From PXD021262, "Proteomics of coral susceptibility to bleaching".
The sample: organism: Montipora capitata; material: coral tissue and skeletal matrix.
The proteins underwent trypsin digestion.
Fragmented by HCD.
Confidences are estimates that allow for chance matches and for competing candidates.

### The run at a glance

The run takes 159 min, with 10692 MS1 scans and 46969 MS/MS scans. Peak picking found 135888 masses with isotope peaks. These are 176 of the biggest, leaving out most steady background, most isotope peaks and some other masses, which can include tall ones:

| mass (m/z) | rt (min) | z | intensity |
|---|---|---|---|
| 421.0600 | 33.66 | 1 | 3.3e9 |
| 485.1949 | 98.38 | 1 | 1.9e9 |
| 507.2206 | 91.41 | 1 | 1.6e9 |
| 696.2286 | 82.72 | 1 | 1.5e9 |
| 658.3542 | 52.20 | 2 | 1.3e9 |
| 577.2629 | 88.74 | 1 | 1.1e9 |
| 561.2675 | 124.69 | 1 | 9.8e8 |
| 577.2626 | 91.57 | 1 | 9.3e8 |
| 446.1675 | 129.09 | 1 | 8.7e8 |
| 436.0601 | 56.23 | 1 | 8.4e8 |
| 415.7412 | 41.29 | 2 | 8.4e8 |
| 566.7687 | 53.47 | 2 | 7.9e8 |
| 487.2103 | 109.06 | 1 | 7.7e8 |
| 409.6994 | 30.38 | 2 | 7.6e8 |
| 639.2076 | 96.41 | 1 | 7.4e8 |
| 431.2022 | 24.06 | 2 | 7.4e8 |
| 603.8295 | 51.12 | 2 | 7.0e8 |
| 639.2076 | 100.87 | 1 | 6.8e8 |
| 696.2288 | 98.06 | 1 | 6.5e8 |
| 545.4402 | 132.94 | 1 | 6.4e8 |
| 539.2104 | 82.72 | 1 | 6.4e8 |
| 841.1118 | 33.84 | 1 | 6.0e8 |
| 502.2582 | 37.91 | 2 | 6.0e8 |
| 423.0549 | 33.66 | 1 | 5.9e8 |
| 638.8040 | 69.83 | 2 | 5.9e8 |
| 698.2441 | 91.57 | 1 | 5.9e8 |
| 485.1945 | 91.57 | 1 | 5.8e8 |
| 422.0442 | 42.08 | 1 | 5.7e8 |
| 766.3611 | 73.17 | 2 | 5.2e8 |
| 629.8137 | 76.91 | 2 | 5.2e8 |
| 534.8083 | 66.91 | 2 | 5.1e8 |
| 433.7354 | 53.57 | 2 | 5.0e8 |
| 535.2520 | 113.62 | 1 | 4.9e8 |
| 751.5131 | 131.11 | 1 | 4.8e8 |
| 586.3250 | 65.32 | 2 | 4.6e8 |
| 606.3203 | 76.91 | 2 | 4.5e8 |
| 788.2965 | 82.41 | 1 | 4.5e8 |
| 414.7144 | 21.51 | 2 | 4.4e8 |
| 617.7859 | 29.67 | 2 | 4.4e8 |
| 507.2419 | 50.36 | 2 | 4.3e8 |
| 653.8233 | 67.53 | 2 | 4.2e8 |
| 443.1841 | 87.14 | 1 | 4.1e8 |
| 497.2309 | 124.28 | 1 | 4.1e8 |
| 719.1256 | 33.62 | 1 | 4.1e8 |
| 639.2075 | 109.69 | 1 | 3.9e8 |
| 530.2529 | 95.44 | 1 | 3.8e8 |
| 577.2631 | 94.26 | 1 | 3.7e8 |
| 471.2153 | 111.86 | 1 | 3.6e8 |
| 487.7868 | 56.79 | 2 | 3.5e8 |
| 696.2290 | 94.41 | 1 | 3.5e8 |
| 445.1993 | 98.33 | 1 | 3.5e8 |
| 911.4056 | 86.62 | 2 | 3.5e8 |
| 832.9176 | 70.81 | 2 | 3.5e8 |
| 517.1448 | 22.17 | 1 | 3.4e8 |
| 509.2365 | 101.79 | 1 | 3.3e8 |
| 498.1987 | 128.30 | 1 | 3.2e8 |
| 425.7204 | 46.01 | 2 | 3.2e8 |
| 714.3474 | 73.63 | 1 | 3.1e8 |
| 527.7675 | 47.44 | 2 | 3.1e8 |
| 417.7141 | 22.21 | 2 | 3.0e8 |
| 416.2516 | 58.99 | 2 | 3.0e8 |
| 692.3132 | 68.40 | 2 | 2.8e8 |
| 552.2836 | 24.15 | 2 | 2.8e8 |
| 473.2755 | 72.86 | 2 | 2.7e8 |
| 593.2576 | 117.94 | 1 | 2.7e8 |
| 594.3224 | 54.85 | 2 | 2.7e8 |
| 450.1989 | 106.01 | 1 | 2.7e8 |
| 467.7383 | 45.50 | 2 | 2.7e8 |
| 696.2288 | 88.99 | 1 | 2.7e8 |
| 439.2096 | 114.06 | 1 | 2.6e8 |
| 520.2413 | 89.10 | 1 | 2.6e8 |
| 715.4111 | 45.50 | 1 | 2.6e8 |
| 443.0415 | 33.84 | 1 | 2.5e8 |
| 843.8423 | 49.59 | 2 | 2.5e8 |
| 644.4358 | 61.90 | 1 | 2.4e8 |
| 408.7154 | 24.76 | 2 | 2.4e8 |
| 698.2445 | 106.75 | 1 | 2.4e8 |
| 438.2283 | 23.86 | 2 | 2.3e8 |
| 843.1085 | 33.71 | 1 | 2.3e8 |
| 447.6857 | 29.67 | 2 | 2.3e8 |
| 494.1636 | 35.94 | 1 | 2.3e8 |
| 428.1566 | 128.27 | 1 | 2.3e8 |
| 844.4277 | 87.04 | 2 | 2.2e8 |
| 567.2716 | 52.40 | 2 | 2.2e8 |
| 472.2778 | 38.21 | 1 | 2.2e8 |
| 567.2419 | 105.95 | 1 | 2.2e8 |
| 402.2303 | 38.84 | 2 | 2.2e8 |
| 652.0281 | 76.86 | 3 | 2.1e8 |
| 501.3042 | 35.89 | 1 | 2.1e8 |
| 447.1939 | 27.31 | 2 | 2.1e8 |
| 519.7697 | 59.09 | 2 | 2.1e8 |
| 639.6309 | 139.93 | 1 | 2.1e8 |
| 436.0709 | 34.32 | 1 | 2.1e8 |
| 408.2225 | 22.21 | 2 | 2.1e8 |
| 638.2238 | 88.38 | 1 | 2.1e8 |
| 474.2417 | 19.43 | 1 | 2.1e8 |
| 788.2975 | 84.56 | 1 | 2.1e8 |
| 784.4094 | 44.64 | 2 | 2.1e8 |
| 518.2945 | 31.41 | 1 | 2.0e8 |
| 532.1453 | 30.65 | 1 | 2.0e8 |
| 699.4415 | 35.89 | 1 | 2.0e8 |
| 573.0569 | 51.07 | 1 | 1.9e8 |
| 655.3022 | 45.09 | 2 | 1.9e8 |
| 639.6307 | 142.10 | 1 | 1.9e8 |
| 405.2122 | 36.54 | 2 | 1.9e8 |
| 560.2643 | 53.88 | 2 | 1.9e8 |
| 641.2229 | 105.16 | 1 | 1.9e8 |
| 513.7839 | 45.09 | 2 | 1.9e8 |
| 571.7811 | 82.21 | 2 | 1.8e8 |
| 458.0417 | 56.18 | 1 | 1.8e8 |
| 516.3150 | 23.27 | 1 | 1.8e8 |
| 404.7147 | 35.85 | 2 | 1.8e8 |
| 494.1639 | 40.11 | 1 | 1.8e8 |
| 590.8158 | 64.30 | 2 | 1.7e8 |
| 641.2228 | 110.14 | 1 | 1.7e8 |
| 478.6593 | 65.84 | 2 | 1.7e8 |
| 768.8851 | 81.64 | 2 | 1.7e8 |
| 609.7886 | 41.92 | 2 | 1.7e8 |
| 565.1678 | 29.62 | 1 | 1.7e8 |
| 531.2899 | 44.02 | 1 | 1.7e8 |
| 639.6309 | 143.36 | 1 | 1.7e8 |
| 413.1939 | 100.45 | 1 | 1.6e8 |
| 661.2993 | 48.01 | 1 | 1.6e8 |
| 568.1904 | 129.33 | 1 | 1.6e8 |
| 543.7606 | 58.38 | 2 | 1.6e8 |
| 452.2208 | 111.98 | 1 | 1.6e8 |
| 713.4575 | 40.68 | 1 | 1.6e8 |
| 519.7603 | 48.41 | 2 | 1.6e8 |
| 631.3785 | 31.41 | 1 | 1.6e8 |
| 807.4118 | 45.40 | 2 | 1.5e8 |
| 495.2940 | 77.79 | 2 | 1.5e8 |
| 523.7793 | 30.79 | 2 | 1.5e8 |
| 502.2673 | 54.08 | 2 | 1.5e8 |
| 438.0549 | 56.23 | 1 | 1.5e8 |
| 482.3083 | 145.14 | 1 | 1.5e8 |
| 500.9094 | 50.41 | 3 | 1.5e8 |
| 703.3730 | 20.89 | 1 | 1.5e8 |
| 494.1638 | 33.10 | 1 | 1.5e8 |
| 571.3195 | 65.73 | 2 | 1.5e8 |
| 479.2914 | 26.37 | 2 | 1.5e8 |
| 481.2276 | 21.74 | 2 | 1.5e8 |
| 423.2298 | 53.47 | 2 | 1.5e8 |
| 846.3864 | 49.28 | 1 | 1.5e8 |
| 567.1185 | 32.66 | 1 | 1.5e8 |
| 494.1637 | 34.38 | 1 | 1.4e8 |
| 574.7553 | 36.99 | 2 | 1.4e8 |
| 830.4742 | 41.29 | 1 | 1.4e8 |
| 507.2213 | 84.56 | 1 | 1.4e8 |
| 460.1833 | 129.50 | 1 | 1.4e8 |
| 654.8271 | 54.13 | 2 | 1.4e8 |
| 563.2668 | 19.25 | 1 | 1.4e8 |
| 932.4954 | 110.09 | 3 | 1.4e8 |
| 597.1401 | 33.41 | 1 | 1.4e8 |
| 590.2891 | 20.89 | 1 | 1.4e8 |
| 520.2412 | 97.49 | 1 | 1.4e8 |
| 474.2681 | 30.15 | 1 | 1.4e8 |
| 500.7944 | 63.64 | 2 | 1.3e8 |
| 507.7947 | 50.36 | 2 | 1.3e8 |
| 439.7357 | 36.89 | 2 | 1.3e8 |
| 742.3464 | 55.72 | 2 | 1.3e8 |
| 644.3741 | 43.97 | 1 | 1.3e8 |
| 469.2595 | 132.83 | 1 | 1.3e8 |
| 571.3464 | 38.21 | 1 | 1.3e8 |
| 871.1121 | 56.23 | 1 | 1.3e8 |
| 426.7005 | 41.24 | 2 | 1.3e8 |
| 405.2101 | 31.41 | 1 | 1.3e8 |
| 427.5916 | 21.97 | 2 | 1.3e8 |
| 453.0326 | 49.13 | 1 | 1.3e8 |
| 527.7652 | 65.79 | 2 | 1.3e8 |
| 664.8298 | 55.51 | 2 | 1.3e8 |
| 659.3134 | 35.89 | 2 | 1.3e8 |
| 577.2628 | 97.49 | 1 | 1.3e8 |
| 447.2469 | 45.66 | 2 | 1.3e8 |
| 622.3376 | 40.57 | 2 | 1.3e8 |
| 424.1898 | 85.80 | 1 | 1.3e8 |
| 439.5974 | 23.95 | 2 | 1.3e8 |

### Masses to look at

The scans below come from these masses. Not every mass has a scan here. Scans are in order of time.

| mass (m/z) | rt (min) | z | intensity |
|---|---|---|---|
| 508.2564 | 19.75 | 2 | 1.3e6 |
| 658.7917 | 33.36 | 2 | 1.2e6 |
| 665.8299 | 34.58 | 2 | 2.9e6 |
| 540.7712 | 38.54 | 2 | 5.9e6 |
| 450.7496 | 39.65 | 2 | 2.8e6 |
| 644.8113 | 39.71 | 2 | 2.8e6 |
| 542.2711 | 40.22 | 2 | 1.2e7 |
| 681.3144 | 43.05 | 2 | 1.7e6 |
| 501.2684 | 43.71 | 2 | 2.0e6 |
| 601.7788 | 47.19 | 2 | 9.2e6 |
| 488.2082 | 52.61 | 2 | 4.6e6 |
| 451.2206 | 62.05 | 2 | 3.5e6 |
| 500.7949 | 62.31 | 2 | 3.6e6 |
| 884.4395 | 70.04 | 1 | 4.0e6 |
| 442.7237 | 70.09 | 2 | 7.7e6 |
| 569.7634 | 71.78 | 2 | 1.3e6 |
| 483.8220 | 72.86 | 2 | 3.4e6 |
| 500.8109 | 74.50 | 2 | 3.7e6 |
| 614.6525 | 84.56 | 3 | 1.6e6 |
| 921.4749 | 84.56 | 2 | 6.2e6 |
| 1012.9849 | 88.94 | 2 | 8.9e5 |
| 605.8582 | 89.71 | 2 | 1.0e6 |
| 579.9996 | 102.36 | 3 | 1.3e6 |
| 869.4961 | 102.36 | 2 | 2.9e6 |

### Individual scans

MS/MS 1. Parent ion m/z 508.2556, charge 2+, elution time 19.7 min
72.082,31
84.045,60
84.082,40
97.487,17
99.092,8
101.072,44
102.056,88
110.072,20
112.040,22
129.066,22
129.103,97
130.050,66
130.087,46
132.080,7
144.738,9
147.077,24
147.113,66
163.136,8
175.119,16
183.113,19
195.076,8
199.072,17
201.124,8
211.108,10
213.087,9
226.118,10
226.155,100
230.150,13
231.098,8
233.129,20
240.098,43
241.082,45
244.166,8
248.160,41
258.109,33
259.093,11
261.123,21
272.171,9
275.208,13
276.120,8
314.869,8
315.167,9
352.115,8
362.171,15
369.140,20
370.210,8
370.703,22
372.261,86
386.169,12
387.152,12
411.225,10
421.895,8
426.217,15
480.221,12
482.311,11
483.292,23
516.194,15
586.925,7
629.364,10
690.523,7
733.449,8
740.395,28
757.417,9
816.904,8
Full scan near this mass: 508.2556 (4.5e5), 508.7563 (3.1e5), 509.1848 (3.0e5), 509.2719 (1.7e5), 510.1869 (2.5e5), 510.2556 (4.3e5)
Peak assignments: 147.113 = y1, 275.208 = y2, 372.261 = y3, 629.364 = y5, 258.109 = b2, 387.152 = b3, 516.194 = b4, 129.103 = y1-H2O, 130.087 = y1-NH3, 482.311 = y4-H2O, 483.292 = y4-NH3, 740.395 = y6-H2O, 370.703 = y6-H2O^2, 240.098 = b2-H2O, 241.082 = b2-NH3, 369.140 = b3-H2O, 102.056 = a1, 84.045 = imm E-H2O, 84.082 = imm K-NH3, 101.072 = imm Q
Hits:
- EQEEQPKK | 0.99

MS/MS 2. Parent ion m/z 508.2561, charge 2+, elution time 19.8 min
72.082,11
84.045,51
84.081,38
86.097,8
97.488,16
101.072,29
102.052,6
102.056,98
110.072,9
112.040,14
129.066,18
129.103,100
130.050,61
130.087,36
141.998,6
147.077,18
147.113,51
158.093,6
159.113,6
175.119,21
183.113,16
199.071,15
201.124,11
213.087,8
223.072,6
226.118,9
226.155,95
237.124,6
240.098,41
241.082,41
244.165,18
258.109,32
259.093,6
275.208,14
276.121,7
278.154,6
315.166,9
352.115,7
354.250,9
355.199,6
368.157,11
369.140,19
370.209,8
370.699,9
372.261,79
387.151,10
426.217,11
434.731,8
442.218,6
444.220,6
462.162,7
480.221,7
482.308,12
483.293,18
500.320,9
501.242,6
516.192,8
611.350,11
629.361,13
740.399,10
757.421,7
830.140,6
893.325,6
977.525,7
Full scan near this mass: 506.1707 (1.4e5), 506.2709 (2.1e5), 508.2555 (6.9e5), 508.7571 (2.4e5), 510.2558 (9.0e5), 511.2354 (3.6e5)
The same precursor as scan 1 and at about the same time. The peaks in common include that scan's b2, b3, b4, y1, y2, y3 and y5.
Peak assignments: 147.113 = y1, 275.208 = y2, 372.261 = y3, 500.320 = y4, 629.361 = y5, 258.109 = b2, 387.151 = b3, 516.192 = b4, 129.103 = y1-H2O, 130.087 = y1-NH3, 354.250 = y3-H2O, 482.308 = y4-H2O, 483.293 = y4-NH3, 611.350 = y5-H2O, 740.399 = y6-H2O, 370.699 = y6-H2O^2, 434.731 = y7-H2O^2, 240.098 = b2-H2O, 241.082 = b2-NH3, 369.140 = b3-H2O, 102.056 = a1, 226.118 = QP internal, 226.155 = PK internal, 259.093 = EE internal, 84.045 = imm E-H2O, 84.081 = imm K-NH3, 101.072 = imm Q
Hits:
- EQEEQPKK | 0.99

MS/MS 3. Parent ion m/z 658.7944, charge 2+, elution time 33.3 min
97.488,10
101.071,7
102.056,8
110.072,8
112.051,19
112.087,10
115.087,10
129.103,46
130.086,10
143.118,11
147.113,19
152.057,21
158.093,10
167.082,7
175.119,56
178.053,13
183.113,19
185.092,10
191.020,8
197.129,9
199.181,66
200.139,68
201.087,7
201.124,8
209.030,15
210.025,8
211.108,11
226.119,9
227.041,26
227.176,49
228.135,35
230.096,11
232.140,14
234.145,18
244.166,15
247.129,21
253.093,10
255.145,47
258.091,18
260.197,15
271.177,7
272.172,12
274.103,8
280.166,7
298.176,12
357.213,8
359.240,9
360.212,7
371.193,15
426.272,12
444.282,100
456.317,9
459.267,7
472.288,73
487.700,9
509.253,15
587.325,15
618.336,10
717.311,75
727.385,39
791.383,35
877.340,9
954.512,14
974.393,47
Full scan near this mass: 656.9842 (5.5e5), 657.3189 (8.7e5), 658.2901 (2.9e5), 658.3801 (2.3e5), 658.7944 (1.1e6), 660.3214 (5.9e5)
Peak assignments: 175.119 = y1, 232.140 = y2, 717.311 = y6, 877.340 = y7, 974.393 = y8, 487.700 = y8^2, 228.135 = b2, 158.093 = y1-NH3, 211.108 = b2-NH3, 200.139 = a2, 112.087 = imm R-NH3
Hits:
- LNNPC[+57.0215]PNC[+57.0215]NGR as its M+1 isotope | 0.90

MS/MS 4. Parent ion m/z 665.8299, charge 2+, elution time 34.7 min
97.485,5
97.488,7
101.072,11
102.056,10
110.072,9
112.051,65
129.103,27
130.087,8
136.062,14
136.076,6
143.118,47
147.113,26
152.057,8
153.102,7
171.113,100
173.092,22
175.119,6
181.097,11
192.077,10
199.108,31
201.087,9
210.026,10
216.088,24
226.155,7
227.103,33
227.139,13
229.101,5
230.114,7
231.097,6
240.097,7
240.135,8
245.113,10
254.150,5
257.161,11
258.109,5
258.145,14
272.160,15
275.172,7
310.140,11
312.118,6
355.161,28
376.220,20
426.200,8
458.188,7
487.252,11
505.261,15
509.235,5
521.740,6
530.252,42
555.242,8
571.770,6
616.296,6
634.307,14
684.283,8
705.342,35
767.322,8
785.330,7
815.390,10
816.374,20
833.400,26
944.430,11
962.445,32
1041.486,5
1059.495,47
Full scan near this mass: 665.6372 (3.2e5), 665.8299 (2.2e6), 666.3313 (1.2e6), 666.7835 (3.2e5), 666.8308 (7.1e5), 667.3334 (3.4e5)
Peak assignments: 147.113 = y1, 275.172 = y2, 376.220 = y3, 505.261 = y4, 634.307 = y5, 705.342 = y6, 833.400 = y7, 962.445 = y8, 1059.495 = y9, 530.252 = y9^2, 616.296 = y11^2, 171.113 = b2, 272.160 = b3, 129.103 = y1-H2O, 130.087 = y1-NH3, 257.161 = y2-H2O, 258.145 = y2-NH3, 487.252 = y4-H2O, 815.390 = y7-H2O, 816.374 = y7-NH3, 944.430 = y8-H2O, 1041.486 = y9-H2O, 521.740 = y9-NH3^2, 571.770 = y10-H2O^2, 153.102 = b2-H2O, 254.150 = b3-H2O, 143.118 = a2, 173.092 = AT internal, 181.097 = TP-H2O internal, 199.108 = TP internal, 201.087 = AE internal, 227.103 = PE internal, 230.114 = TQ internal, 231.097 = ET internal, 240.097 = EQ-H2O internal, 258.109 = EQ internal, 355.161 = PEQ internal, 426.200 = PEQA internal, 458.188 = EQAE internal, 555.242 = PEQAE internal, 684.283 = PEQAEE internal, 101.072 = imm Q, 102.056 = imm E
Hits:
- VATPEQAEETQK | 0.99

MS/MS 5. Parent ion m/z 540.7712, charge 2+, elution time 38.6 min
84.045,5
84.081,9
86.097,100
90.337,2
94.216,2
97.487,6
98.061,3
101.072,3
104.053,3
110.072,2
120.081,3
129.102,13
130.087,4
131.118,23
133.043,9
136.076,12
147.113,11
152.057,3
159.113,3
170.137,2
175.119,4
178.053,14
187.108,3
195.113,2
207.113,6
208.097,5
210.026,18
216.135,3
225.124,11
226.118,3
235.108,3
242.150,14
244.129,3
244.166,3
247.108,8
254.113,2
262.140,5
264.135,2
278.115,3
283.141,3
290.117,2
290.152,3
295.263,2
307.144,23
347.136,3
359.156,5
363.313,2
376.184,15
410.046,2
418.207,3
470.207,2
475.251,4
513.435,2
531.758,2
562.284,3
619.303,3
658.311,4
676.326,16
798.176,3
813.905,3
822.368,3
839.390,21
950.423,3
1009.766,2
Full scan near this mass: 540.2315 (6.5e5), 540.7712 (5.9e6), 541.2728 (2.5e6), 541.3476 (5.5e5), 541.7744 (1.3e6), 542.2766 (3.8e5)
Peak assignments: 147.113 = y1, 262.140 = y2, 376.184 = y3, 475.251 = y4, 562.284 = y5, 619.303 = y6, 676.326 = y7, 839.390 = y8, 242.150 = b2, 129.102 = y1-H2O, 130.087 = y1-NH3, 244.129 = y2-H2O, 359.156 = y3-NH3, 658.311 = y7-H2O, 822.368 = y8-NH3, 950.423 = y9-NH3, 225.124 = b2-NH3, 159.113 = SV-CO internal, 187.108 = SV internal, 278.115 = YGG internal, 84.045 = imm Q-NH3, 84.081 = imm K-NH3, 86.097 = imm L/I, 101.072 = imm Q, 136.076 = imm Y
Hits:
- IQYGGSVNDK | 0.99

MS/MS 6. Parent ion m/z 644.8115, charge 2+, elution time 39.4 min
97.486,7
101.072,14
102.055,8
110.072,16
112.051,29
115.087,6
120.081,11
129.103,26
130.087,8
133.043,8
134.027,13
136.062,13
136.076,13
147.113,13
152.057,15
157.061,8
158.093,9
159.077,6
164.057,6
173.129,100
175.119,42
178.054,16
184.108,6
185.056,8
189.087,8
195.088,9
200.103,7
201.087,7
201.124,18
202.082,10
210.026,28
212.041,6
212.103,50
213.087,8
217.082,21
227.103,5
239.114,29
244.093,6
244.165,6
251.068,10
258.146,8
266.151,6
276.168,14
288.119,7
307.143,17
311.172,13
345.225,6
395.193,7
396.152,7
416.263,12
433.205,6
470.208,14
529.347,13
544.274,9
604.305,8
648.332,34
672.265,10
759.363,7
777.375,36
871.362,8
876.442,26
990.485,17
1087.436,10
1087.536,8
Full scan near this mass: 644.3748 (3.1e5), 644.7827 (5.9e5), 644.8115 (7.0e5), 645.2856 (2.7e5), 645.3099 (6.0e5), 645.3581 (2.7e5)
Peak assignments: 175.119 = y1, 276.168 = y2, 648.332 = y6, 777.375 = y7, 876.442 = y8, 990.485 = y9, 1087.536 = y10, 544.274 = y10^2, 202.082 = b2, 158.093 = y1-NH3, 759.363 = y7-H2O, 185.056 = b2-NH3, 396.152 = b4-NH3, 311.172 = PNV internal, 102.055 = imm E
Hits:
- SNPNVEGSVETR | 0.99

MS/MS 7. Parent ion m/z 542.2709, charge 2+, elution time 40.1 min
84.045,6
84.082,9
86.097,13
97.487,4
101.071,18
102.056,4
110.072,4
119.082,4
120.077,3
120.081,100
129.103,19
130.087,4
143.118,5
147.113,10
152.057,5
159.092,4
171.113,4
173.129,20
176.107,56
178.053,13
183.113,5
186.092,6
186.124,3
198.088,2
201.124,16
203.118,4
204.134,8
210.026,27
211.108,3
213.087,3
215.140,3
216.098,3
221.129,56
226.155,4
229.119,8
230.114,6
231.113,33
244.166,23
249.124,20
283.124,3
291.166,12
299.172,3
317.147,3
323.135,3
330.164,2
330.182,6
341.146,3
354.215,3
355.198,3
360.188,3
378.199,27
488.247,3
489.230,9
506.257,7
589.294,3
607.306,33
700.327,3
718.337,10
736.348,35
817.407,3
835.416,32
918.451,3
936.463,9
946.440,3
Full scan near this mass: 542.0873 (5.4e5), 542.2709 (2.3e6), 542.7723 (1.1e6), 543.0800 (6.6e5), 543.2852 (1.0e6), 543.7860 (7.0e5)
Peak assignments: 147.113 = y1, 204.134 = y2, 291.166 = y3, 378.199 = y4, 506.257 = y5, 607.306 = y6, 736.348 = y7, 835.416 = y8, 936.463 = y9, 249.124 = b2, 129.103 = y1-H2O, 130.087 = y1-NH3, 186.124 = y2-H2O, 360.188 = y4-H2O, 488.247 = y5-H2O, 489.230 = y5-NH3, 589.294 = y6-H2O, 718.337 = y7-H2O, 817.407 = y8-H2O, 918.451 = y9-H2O, 231.113 = b2-H2O, 330.182 = b3-H2O, 221.129 = a2, 173.129 = TV-CO internal, 183.113 = TV-H2O internal, 198.088 = QS-H2O internal, 201.124 = TV internal, 211.108 = VE-H2O internal, 216.098 = QS internal, 229.119 = VE internal, 230.114 = TQ internal, 317.147 = TQS internal, 330.164 = TVE internal, 84.045 = imm E-H2O, 84.082 = imm K-NH3, 101.071 = imm Q, 102.056 = imm E, 120.081 = imm F
Hits:
- FTVETQSSGK | 0.99

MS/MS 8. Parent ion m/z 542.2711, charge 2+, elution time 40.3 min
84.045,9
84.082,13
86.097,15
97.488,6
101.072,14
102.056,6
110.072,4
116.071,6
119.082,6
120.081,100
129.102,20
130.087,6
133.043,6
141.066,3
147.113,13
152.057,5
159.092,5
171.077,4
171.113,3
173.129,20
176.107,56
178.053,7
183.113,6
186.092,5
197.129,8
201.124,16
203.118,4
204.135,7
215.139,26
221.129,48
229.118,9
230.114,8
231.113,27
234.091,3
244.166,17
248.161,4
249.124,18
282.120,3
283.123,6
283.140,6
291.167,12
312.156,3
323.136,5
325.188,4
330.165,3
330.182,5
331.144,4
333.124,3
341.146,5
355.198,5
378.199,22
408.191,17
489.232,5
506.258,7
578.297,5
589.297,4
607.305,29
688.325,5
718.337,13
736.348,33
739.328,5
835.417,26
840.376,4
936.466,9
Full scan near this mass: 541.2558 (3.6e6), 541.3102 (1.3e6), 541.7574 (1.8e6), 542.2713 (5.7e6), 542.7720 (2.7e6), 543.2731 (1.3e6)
The same precursor as scan 7 and at about the same time. Shared peaks include that scan's y2, y3, y4, y5, y6, y7, y8 and y9.
Peak assignments: 147.113 = y1, 204.135 = y2, 291.167 = y3, 378.199 = y4, 506.258 = y5, 607.305 = y6, 736.348 = y7, 835.417 = y8, 936.466 = y9, 249.124 = b2, 129.102 = y1-H2O, 130.087 = y1-NH3, 489.232 = y5-NH3, 589.297 = y6-H2O, 718.337 = y7-H2O, 231.113 = b2-H2O, 330.182 = b3-H2O, 688.325 = b6-H2O, 221.129 = a2, 173.129 = TV-CO internal, 183.113 = TV-H2O internal, 201.124 = TV internal, 229.118 = VE internal, 230.114 = TQ internal, 312.156 = TVE-H2O internal, 330.165 = TVE internal, 84.045 = imm E-H2O, 84.082 = imm K-NH3, 101.072 = imm Q, 102.056 = imm E, 120.081 = imm F
Hits:
- FTVETQSSGK | 0.99

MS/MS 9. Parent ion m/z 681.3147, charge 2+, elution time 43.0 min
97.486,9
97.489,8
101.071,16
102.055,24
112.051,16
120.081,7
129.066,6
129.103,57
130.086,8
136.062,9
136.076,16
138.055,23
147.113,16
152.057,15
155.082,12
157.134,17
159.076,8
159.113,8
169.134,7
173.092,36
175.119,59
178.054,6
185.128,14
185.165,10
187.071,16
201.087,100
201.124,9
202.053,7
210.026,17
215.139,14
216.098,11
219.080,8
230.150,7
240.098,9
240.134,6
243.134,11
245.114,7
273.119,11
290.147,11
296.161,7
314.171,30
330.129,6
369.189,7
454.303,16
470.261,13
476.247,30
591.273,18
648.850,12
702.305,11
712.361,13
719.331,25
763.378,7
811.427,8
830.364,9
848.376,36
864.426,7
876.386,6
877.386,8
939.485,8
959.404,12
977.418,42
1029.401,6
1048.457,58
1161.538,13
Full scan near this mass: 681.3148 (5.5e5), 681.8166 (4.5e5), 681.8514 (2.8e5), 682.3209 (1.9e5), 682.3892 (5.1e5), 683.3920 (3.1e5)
Peak assignments: 175.119 = y1, 290.147 = y2, 476.247 = y4, 591.273 = y5, 719.331 = y6, 848.376 = y7, 977.418 = y8, 1048.457 = y9, 1161.538 = y10, 201.087 = b2, 314.171 = b3, 273.119 = y2-NH3, 702.305 = y6-NH3, 830.364 = y7-H2O, 959.404 = y8-H2O, 296.161 = b3-H2O, 173.092 = a2, 157.134 = LA-CO internal, 185.128 = LA internal, 215.139 = EL-CO internal, 243.134 = EL internal, 330.129 = AEE internal, 101.071 = imm Q, 102.055 = imm E
Hits:
- AELAEEQDSVDR | 0.99

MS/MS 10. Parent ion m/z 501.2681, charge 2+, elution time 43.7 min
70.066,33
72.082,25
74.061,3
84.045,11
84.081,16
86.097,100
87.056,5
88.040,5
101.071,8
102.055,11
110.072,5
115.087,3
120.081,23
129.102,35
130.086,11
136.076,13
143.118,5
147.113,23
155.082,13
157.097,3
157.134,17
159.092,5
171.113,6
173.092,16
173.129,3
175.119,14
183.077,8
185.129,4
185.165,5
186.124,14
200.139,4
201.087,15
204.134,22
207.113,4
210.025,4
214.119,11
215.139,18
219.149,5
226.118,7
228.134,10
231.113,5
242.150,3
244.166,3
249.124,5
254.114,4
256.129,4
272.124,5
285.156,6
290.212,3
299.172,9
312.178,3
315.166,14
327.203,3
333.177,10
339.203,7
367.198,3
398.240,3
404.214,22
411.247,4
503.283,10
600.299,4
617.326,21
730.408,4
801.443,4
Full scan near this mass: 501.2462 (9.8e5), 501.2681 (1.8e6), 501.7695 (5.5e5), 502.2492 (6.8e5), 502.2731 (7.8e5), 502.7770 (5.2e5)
Peak assignments: 147.113 = y1, 204.134 = y2, 333.177 = y3, 404.214 = y4, 503.283 = y5, 617.326 = y6, 730.408 = y7, 801.443 = y8, 201.087 = b2, 272.124 = b3, 129.102 = y1-H2O, 130.086 = y1-NH3, 186.124 = y2-H2O, 315.166 = y3-H2O, 600.299 = y6-NH3, 183.077 = b2-H2O, 254.114 = b3-H2O, 367.198 = b4-H2O, 102.055 = a1, 173.092 = a2, 143.118 = VA-CO internal, 157.134 = AI-CO internal, 171.113 = VA internal, 185.129 = AI internal, 200.139 = IN-CO internal, 214.119 = NV internal, 228.134 = IN internal, 285.156 = NVA internal, 299.172 = AIN internal, 327.203 = INV internal, 398.240 = AINV internal, 72.082 = imm V, 84.045 = imm E-H2O, 84.081 = imm K-NH3, 86.097 = imm L/I, 87.056 = imm N
Hits:
- EAAINVAEGK | 0.99

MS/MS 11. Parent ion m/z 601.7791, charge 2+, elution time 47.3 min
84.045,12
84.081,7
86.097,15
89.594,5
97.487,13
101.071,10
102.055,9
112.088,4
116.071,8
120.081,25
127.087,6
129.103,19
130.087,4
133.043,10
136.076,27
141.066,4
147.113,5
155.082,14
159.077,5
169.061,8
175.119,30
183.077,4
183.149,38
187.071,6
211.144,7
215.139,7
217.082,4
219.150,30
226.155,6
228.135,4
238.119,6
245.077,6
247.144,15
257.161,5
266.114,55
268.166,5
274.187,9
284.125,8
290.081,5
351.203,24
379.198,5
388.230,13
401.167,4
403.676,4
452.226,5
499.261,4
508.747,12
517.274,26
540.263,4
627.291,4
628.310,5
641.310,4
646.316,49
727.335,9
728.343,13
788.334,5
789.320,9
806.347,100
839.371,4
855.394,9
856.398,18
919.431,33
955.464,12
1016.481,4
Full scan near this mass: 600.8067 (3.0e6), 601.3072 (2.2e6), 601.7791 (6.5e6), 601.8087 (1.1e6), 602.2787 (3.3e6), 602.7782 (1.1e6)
Peak assignments: -
Hits: none found

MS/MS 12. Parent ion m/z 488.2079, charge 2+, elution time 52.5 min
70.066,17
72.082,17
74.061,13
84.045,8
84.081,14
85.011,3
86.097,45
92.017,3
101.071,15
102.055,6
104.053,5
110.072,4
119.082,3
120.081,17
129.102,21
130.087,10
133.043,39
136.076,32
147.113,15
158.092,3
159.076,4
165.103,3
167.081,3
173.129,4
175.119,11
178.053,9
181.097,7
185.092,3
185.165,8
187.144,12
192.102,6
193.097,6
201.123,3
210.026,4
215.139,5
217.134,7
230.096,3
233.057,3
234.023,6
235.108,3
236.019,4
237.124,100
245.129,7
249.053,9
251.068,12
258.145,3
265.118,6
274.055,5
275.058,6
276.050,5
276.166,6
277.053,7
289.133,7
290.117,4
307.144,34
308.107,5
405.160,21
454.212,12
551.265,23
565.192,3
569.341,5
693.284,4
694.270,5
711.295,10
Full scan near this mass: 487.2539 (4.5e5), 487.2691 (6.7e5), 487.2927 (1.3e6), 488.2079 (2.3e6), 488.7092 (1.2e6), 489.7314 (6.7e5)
Peak assignments: 147.113 = y1, 307.144 = y2, 454.212 = y3, 551.265 = y4, 711.295 = y5, 265.118 = b2, 129.102 = y1-H2O, 130.087 = y1-NH3, 289.133 = y2-H2O, 290.117 = y2-NH3, 694.270 = y5-NH3, 74.061 = a1, 237.124 = a2, 217.134 = PF-CO internal, 245.129 = PF internal, 308.107 = FC[+57.0215] internal, 405.160 = C[+57.0215]PF internal, 565.192 = C[+57.0215]PFC[+57.0215] internal, 70.066 = imm P, 84.081 = imm K-NH3, 120.081 = imm F, 133.043 = imm C(cam), 136.076 = imm Y
Hits:
- TYC[+57.0215]PFC[+57.0215]K | 0.99

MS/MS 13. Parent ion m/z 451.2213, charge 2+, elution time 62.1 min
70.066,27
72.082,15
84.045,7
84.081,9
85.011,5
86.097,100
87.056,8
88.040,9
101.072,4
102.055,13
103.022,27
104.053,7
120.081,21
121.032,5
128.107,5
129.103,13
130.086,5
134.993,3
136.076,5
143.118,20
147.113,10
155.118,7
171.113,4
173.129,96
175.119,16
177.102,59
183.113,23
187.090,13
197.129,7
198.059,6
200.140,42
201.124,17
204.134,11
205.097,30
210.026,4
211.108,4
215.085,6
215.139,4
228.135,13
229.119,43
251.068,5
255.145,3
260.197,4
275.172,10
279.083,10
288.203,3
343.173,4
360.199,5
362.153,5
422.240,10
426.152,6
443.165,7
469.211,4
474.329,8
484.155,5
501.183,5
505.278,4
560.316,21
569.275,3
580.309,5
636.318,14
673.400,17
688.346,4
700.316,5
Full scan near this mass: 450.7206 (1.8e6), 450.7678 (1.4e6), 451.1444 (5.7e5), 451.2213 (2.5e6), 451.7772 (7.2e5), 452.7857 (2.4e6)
Peak assignments: 147.113 = y1, 204.134 = y2, 275.172 = y3, 422.240 = y4, 569.275 = y5, 700.316 = y6, 201.124 = b2, 129.103 = y1-H2O, 130.086 = y1-NH3, 505.278 = y5-CH4SO, 636.318 = y6-CH4SO, 183.113 = b2-H2O, 173.129 = a2, 426.152 = MM[+15.9949]F internal, 84.081 = imm K-NH3, 86.097 = imm L/I, 104.053 = imm M, 120.081 = imm F
Hits:
- SIMM[+15.9949]FAGK as its M+1 isotope | 0.90

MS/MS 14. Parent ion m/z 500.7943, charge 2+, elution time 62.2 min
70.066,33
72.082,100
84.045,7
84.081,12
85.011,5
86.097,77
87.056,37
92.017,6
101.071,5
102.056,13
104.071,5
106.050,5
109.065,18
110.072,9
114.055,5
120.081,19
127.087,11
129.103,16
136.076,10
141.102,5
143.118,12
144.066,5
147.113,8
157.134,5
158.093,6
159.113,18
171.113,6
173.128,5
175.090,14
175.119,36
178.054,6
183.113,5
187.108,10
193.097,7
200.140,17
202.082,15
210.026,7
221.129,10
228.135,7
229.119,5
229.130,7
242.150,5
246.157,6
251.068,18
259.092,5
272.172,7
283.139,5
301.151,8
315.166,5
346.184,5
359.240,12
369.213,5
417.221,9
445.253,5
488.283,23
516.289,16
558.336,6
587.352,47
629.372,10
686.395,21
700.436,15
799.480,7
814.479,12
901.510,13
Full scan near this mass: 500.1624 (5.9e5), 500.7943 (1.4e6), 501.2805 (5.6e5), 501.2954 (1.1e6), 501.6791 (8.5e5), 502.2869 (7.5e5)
Peak assignments: 175.119 = y1, 246.157 = y2, 359.240 = y3, 488.283 = y4, 587.352 = y5, 700.436 = y6, 814.479 = y7, 901.510 = y8, 187.108 = b2, 301.151 = b3, 158.093 = y1-NH3, 229.130 = y2-NH3, 283.139 = b3-H2O, 159.113 = a2, 200.140 = NI-CO internal, 202.082 = SN internal, 228.135 = NI internal, 229.119 = VE internal, 315.166 = SNI internal, 72.082 = imm V, 84.045 = imm E-H2O, 86.097 = imm L/I, 87.056 = imm N, 102.056 = imm E
Hits:
- VSNIVELAR | 0.99

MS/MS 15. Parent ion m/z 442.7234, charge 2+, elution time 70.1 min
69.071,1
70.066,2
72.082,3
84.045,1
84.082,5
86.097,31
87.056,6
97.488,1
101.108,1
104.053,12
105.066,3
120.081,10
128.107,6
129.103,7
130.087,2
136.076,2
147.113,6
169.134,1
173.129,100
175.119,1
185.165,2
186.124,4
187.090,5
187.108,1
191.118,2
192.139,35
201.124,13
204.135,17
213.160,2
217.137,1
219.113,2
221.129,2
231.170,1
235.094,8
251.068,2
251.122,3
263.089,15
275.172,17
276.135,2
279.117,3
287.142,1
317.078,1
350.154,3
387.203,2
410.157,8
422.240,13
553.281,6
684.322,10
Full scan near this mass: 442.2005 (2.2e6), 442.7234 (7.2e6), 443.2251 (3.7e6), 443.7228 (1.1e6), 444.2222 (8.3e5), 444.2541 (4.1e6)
Peak assignments: 147.113 = y1, 204.135 = y2, 275.172 = y3, 422.240 = y4, 553.281 = y5, 684.322 = y6, 201.124 = b2, 129.103 = y1-H2O, 130.087 = y1-NH3, 186.124 = y2-H2O, 187.108 = y2-NH3, 173.129 = a2, 191.118 = FA-CO internal, 219.113 = FA internal, 235.094 = MM-CO internal, 251.122 = MF-CO internal, 263.089 = MM internal, 276.135 = FAG internal, 279.117 = MF internal, 350.154 = MFA internal, 410.157 = MMF internal, 84.082 = imm K-NH3, 86.097 = imm L/I, 101.108 = imm K, 104.053 = imm M, 120.081 = imm F
Hits:
- SIMMFAGK | 0.99

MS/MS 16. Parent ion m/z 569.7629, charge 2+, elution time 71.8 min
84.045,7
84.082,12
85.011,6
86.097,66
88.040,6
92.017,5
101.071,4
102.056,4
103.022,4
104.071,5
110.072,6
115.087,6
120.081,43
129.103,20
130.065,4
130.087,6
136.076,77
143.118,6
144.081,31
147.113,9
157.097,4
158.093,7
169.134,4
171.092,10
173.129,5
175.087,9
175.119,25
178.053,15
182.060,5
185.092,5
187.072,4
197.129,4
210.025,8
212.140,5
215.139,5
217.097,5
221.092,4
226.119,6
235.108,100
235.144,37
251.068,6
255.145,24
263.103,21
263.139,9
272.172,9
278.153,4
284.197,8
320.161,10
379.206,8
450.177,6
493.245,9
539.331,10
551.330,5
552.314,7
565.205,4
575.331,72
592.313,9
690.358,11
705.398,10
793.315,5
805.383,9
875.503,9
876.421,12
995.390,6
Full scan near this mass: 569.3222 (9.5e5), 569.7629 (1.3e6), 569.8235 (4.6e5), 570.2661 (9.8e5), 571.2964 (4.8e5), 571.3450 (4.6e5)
Peak assignments: 175.119 = y1, 379.206 = y3, 575.331 = y5, 690.358 = y6, 805.383 = y7, 876.421 = y8, 263.103 = b2, 158.093 = y1-NH3, 88.040 = a1, 235.108 = a2, 120.081 = imm F
Hits:
- DFADDPVGFR | 0.99

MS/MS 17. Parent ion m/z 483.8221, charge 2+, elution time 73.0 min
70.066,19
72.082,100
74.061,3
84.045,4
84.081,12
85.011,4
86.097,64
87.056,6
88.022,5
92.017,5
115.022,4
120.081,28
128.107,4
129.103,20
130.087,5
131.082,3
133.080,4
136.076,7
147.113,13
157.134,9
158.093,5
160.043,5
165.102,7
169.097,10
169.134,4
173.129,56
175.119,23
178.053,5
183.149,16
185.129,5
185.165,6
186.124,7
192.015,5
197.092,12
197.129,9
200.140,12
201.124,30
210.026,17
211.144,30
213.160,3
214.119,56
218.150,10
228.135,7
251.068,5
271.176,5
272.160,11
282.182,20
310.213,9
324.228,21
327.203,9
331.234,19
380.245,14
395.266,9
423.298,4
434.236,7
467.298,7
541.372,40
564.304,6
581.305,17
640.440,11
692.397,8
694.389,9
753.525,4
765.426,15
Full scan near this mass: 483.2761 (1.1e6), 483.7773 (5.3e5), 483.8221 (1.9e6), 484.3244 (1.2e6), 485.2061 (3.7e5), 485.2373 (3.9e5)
Peak assignments: 147.113 = y1, 218.150 = y2, 331.234 = y3, 541.372 = y5, 640.440 = y6, 753.525 = y7, 214.119 = b2, 327.203 = b3, 129.103 = y1-H2O, 130.087 = y1-NH3, 200.140 = y2-H2O, 201.124 = y2-NH3, 197.092 = b2-NH3, 186.124 = a2, 157.134 = IA-CO internal, 169.134 = VP-CO internal, 183.149 = PI-CO internal, 185.129 = IA internal, 185.165 = IV-CO internal, 197.129 = VP internal, 211.144 = PI internal, 213.160 = IV internal, 228.135 = NI internal, 310.213 = IVP internal, 324.228 = PII internal, 395.266 = PIIA internal, 423.298 = IVPI internal, 70.066 = imm P, 72.082 = imm V, 84.081 = imm K-NH3, 86.097 = imm L/I, 87.056 = imm N
Hits:
- VNIVPIIAK | 0.30
- VNIVPLIAK | 0.30
- VNIVPILAK | 0.30
Leucine and isoleucine cannot be told apart here.

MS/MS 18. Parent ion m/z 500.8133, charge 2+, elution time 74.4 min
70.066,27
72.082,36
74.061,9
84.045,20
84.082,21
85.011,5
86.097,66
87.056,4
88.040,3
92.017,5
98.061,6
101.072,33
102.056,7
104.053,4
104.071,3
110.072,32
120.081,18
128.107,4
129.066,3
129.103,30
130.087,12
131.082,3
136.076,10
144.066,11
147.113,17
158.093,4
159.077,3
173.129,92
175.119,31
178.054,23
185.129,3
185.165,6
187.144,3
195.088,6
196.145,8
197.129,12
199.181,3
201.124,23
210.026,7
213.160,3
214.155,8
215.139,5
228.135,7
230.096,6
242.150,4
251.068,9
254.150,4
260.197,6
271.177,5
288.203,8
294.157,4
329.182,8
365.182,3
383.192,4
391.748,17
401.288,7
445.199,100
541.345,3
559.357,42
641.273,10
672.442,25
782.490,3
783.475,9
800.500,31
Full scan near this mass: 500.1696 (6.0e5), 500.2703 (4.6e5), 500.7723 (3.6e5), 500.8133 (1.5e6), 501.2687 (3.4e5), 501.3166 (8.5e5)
Peak assignments: 175.119 = y1, 288.203 = y2, 401.288 = y3, 559.357 = y5, 672.442 = y6, 800.500 = y7, 201.124 = b2, 329.182 = b3, 158.093 = y1-NH3, 271.177 = y2-NH3, 541.345 = y5-H2O, 782.490 = y7-H2O, 783.475 = y7-NH3, 391.748 = y7-H2O^2, 74.061 = a1, 173.129 = a2, 131.082 = GT-CO internal, 159.077 = GT internal, 187.144 = TL-CO internal, 197.129 = TL-H2O internal, 214.155 = QI-CO internal, 215.139 = TL internal, 228.135 = VQ internal, 242.150 = QI internal, 72.082 = imm V, 84.045 = imm Q-NH3, 86.097 = imm L/I, 101.072 = imm Q
Hits:
- TVQIGTLLR | 0.99

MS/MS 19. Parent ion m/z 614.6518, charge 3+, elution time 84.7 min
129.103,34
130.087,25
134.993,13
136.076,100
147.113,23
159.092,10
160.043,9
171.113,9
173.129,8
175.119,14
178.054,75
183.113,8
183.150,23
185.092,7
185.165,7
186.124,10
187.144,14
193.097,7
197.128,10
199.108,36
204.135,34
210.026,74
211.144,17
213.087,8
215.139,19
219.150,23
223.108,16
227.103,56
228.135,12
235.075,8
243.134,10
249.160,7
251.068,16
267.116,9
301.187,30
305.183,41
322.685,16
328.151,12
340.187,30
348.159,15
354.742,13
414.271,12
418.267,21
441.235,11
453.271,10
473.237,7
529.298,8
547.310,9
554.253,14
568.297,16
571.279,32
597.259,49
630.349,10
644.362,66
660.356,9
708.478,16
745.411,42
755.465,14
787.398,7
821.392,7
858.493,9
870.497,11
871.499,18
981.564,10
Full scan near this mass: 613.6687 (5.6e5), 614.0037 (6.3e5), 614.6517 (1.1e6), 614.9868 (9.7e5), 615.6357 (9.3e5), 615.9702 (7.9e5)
Peak assignments: 147.113 = y1, 204.135 = y2, 305.183 = y3, 418.267 = y4, 547.310 = y5, 644.362 = y6, 322.685 = y6^2, 745.411 = y7, 858.493 = y8, 348.159 = b3, 821.392 = b8, 129.103 = y1-H2O, 130.087 = y1-NH3, 186.124 = y2-H2O, 529.298 = y5-H2O, 183.113 = b2-H2O, 173.129 = a2, 328.151 = TPE internal, 340.187 = PEI internal, 441.235 = ITPE internal, 136.076 = imm Y
Hits:
- ISM[+15.9949]LATMGYITPEITGK | 0.85
- ISMLATM[+15.9949]GYITPEITGK | 0.10
These differ only in where the modification sits.

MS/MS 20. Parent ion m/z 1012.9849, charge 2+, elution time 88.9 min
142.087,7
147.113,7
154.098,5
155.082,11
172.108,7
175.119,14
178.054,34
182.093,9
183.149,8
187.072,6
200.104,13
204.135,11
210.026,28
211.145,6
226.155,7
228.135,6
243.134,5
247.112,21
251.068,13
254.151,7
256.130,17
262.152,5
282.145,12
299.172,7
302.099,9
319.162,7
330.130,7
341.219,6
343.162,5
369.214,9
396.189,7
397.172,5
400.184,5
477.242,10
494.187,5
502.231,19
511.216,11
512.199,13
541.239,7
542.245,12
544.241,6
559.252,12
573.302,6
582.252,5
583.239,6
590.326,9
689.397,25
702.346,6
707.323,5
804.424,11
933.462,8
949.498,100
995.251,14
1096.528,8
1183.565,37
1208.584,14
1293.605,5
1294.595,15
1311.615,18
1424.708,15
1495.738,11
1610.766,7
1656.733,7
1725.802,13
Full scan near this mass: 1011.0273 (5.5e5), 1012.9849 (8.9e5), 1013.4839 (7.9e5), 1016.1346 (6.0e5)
Peak assignments: -
Hits: no peptide assigned

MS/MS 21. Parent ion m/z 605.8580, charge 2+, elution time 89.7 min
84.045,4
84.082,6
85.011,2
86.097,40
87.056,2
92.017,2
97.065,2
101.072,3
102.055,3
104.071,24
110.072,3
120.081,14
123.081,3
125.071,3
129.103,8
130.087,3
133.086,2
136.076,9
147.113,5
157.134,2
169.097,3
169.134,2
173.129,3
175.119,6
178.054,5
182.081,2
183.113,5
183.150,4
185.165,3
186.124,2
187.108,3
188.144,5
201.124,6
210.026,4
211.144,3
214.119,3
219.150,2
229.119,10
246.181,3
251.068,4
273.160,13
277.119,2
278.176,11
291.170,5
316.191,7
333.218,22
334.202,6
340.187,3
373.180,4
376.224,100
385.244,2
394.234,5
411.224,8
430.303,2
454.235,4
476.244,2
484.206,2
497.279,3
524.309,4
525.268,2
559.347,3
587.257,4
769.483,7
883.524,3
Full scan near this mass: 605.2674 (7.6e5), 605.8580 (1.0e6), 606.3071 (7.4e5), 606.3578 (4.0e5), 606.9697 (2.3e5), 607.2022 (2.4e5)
Peak assignments: 147.113 = y1, 246.181 = y2, 430.303 = y4, 559.347 = y5, 769.483 = y7, 385.244 = y7^2, 883.524 = y8, 229.119 = b2, 129.103 = y1-H2O, 130.087 = y1-NH3, 201.124 = a2, 84.045 = imm E-H2O, 84.082 = imm K-NH3, 86.097 = imm L/I, 87.056 = imm N, 102.055 = imm E
Hits:
- LDVNPIEAIVK | 0.99

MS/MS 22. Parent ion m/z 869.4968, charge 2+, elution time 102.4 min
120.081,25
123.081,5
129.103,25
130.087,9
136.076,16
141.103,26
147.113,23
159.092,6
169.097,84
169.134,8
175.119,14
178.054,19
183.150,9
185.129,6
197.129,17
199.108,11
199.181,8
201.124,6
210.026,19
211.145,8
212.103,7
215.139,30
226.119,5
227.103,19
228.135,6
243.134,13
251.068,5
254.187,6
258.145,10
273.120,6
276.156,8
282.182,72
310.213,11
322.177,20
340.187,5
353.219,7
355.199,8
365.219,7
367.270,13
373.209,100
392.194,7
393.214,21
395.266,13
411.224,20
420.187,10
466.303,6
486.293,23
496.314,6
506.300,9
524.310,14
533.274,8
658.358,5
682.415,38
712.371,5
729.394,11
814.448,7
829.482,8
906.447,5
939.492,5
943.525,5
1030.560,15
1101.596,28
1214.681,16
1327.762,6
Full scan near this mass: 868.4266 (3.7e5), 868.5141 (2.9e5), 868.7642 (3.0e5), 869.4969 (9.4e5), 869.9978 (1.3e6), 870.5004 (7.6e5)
Peak assignments: 147.113 = y1, 276.156 = y2, 373.209 = y3, 486.293 = y4, 682.415 = y6, 829.482 = y7, 943.525 = y8, 1030.560 = y9, 1101.596 = y10, 1214.681 = y11, 1327.762 = y12, 243.134 = b2, 340.187 = b3, 411.224 = b4, 524.310 = b5, 129.103 = y1-H2O, 130.087 = y1-NH3, 258.145 = y2-H2O, 355.199 = y3-H2O, 322.177 = b3-H2O, 393.214 = b4-H2O, 506.300 = b5-H2O, 215.139 = a2, 496.314 = a5, 141.103 = PA-CO internal, 169.097 = PA internal, 169.134 = PV-CO internal, 183.150 = LP-CO internal, 185.129 = AL internal, 197.129 = PV internal, 199.108 = PE-CO internal, 211.145 = LP internal, 227.103 = PE internal, 273.120 = ASN internal, 282.182 = LPA internal, 310.213 = PVL internal, 395.266 = LPAL internal, 420.187 = ASNF internal, 466.303 = PALIA internal, 120.081 = imm F
Hits:
- ELPALIASNFPVLPEK | 0.99

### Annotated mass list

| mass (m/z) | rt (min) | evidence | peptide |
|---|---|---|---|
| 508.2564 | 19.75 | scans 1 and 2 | EQEEQPKK |
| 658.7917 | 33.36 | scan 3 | LNNPC[+57.0215]PNC[+57.0215]NGR as its M+1 isotope |
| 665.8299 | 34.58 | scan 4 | VATPEQAEETQK |
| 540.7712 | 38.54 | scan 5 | IQYGGSVNDK |
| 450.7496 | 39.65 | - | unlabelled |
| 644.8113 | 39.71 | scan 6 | SNPNVEGSVETR |
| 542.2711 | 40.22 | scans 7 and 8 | FTVETQSSGK |
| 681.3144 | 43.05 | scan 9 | AELAEEQDSVDR |
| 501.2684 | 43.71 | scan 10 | EAAINVAEGK |
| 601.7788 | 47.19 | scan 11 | unlabelled |
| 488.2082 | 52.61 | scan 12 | TYC[+57.0215]PFC[+57.0215]K |
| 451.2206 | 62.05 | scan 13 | SIMM[+15.9949]FAGK as its M+1 isotope |
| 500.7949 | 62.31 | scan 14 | VSNIVELAR |
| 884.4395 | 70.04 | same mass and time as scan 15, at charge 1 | SIMMFAGK |
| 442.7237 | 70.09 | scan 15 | SIMMFAGK |
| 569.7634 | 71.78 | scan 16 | DFADDPVGFR |
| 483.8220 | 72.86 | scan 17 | VNIVPIIAK (I or L uncertain) |
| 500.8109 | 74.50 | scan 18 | TVQIGTLLR |
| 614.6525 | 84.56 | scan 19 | ISM[+15.9949]LATMGYITPEITGK (site uncertain) |
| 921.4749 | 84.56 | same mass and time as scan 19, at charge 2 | ISM[+15.9949]LATMGYITPEITGK (site uncertain) |
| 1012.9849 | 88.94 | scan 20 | unlabelled |
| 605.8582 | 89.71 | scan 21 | LDVNPIEAIVK |
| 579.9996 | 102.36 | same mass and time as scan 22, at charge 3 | ELPALIASNFPVLPEK |
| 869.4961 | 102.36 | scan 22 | ELPALIASNFPVLPEK |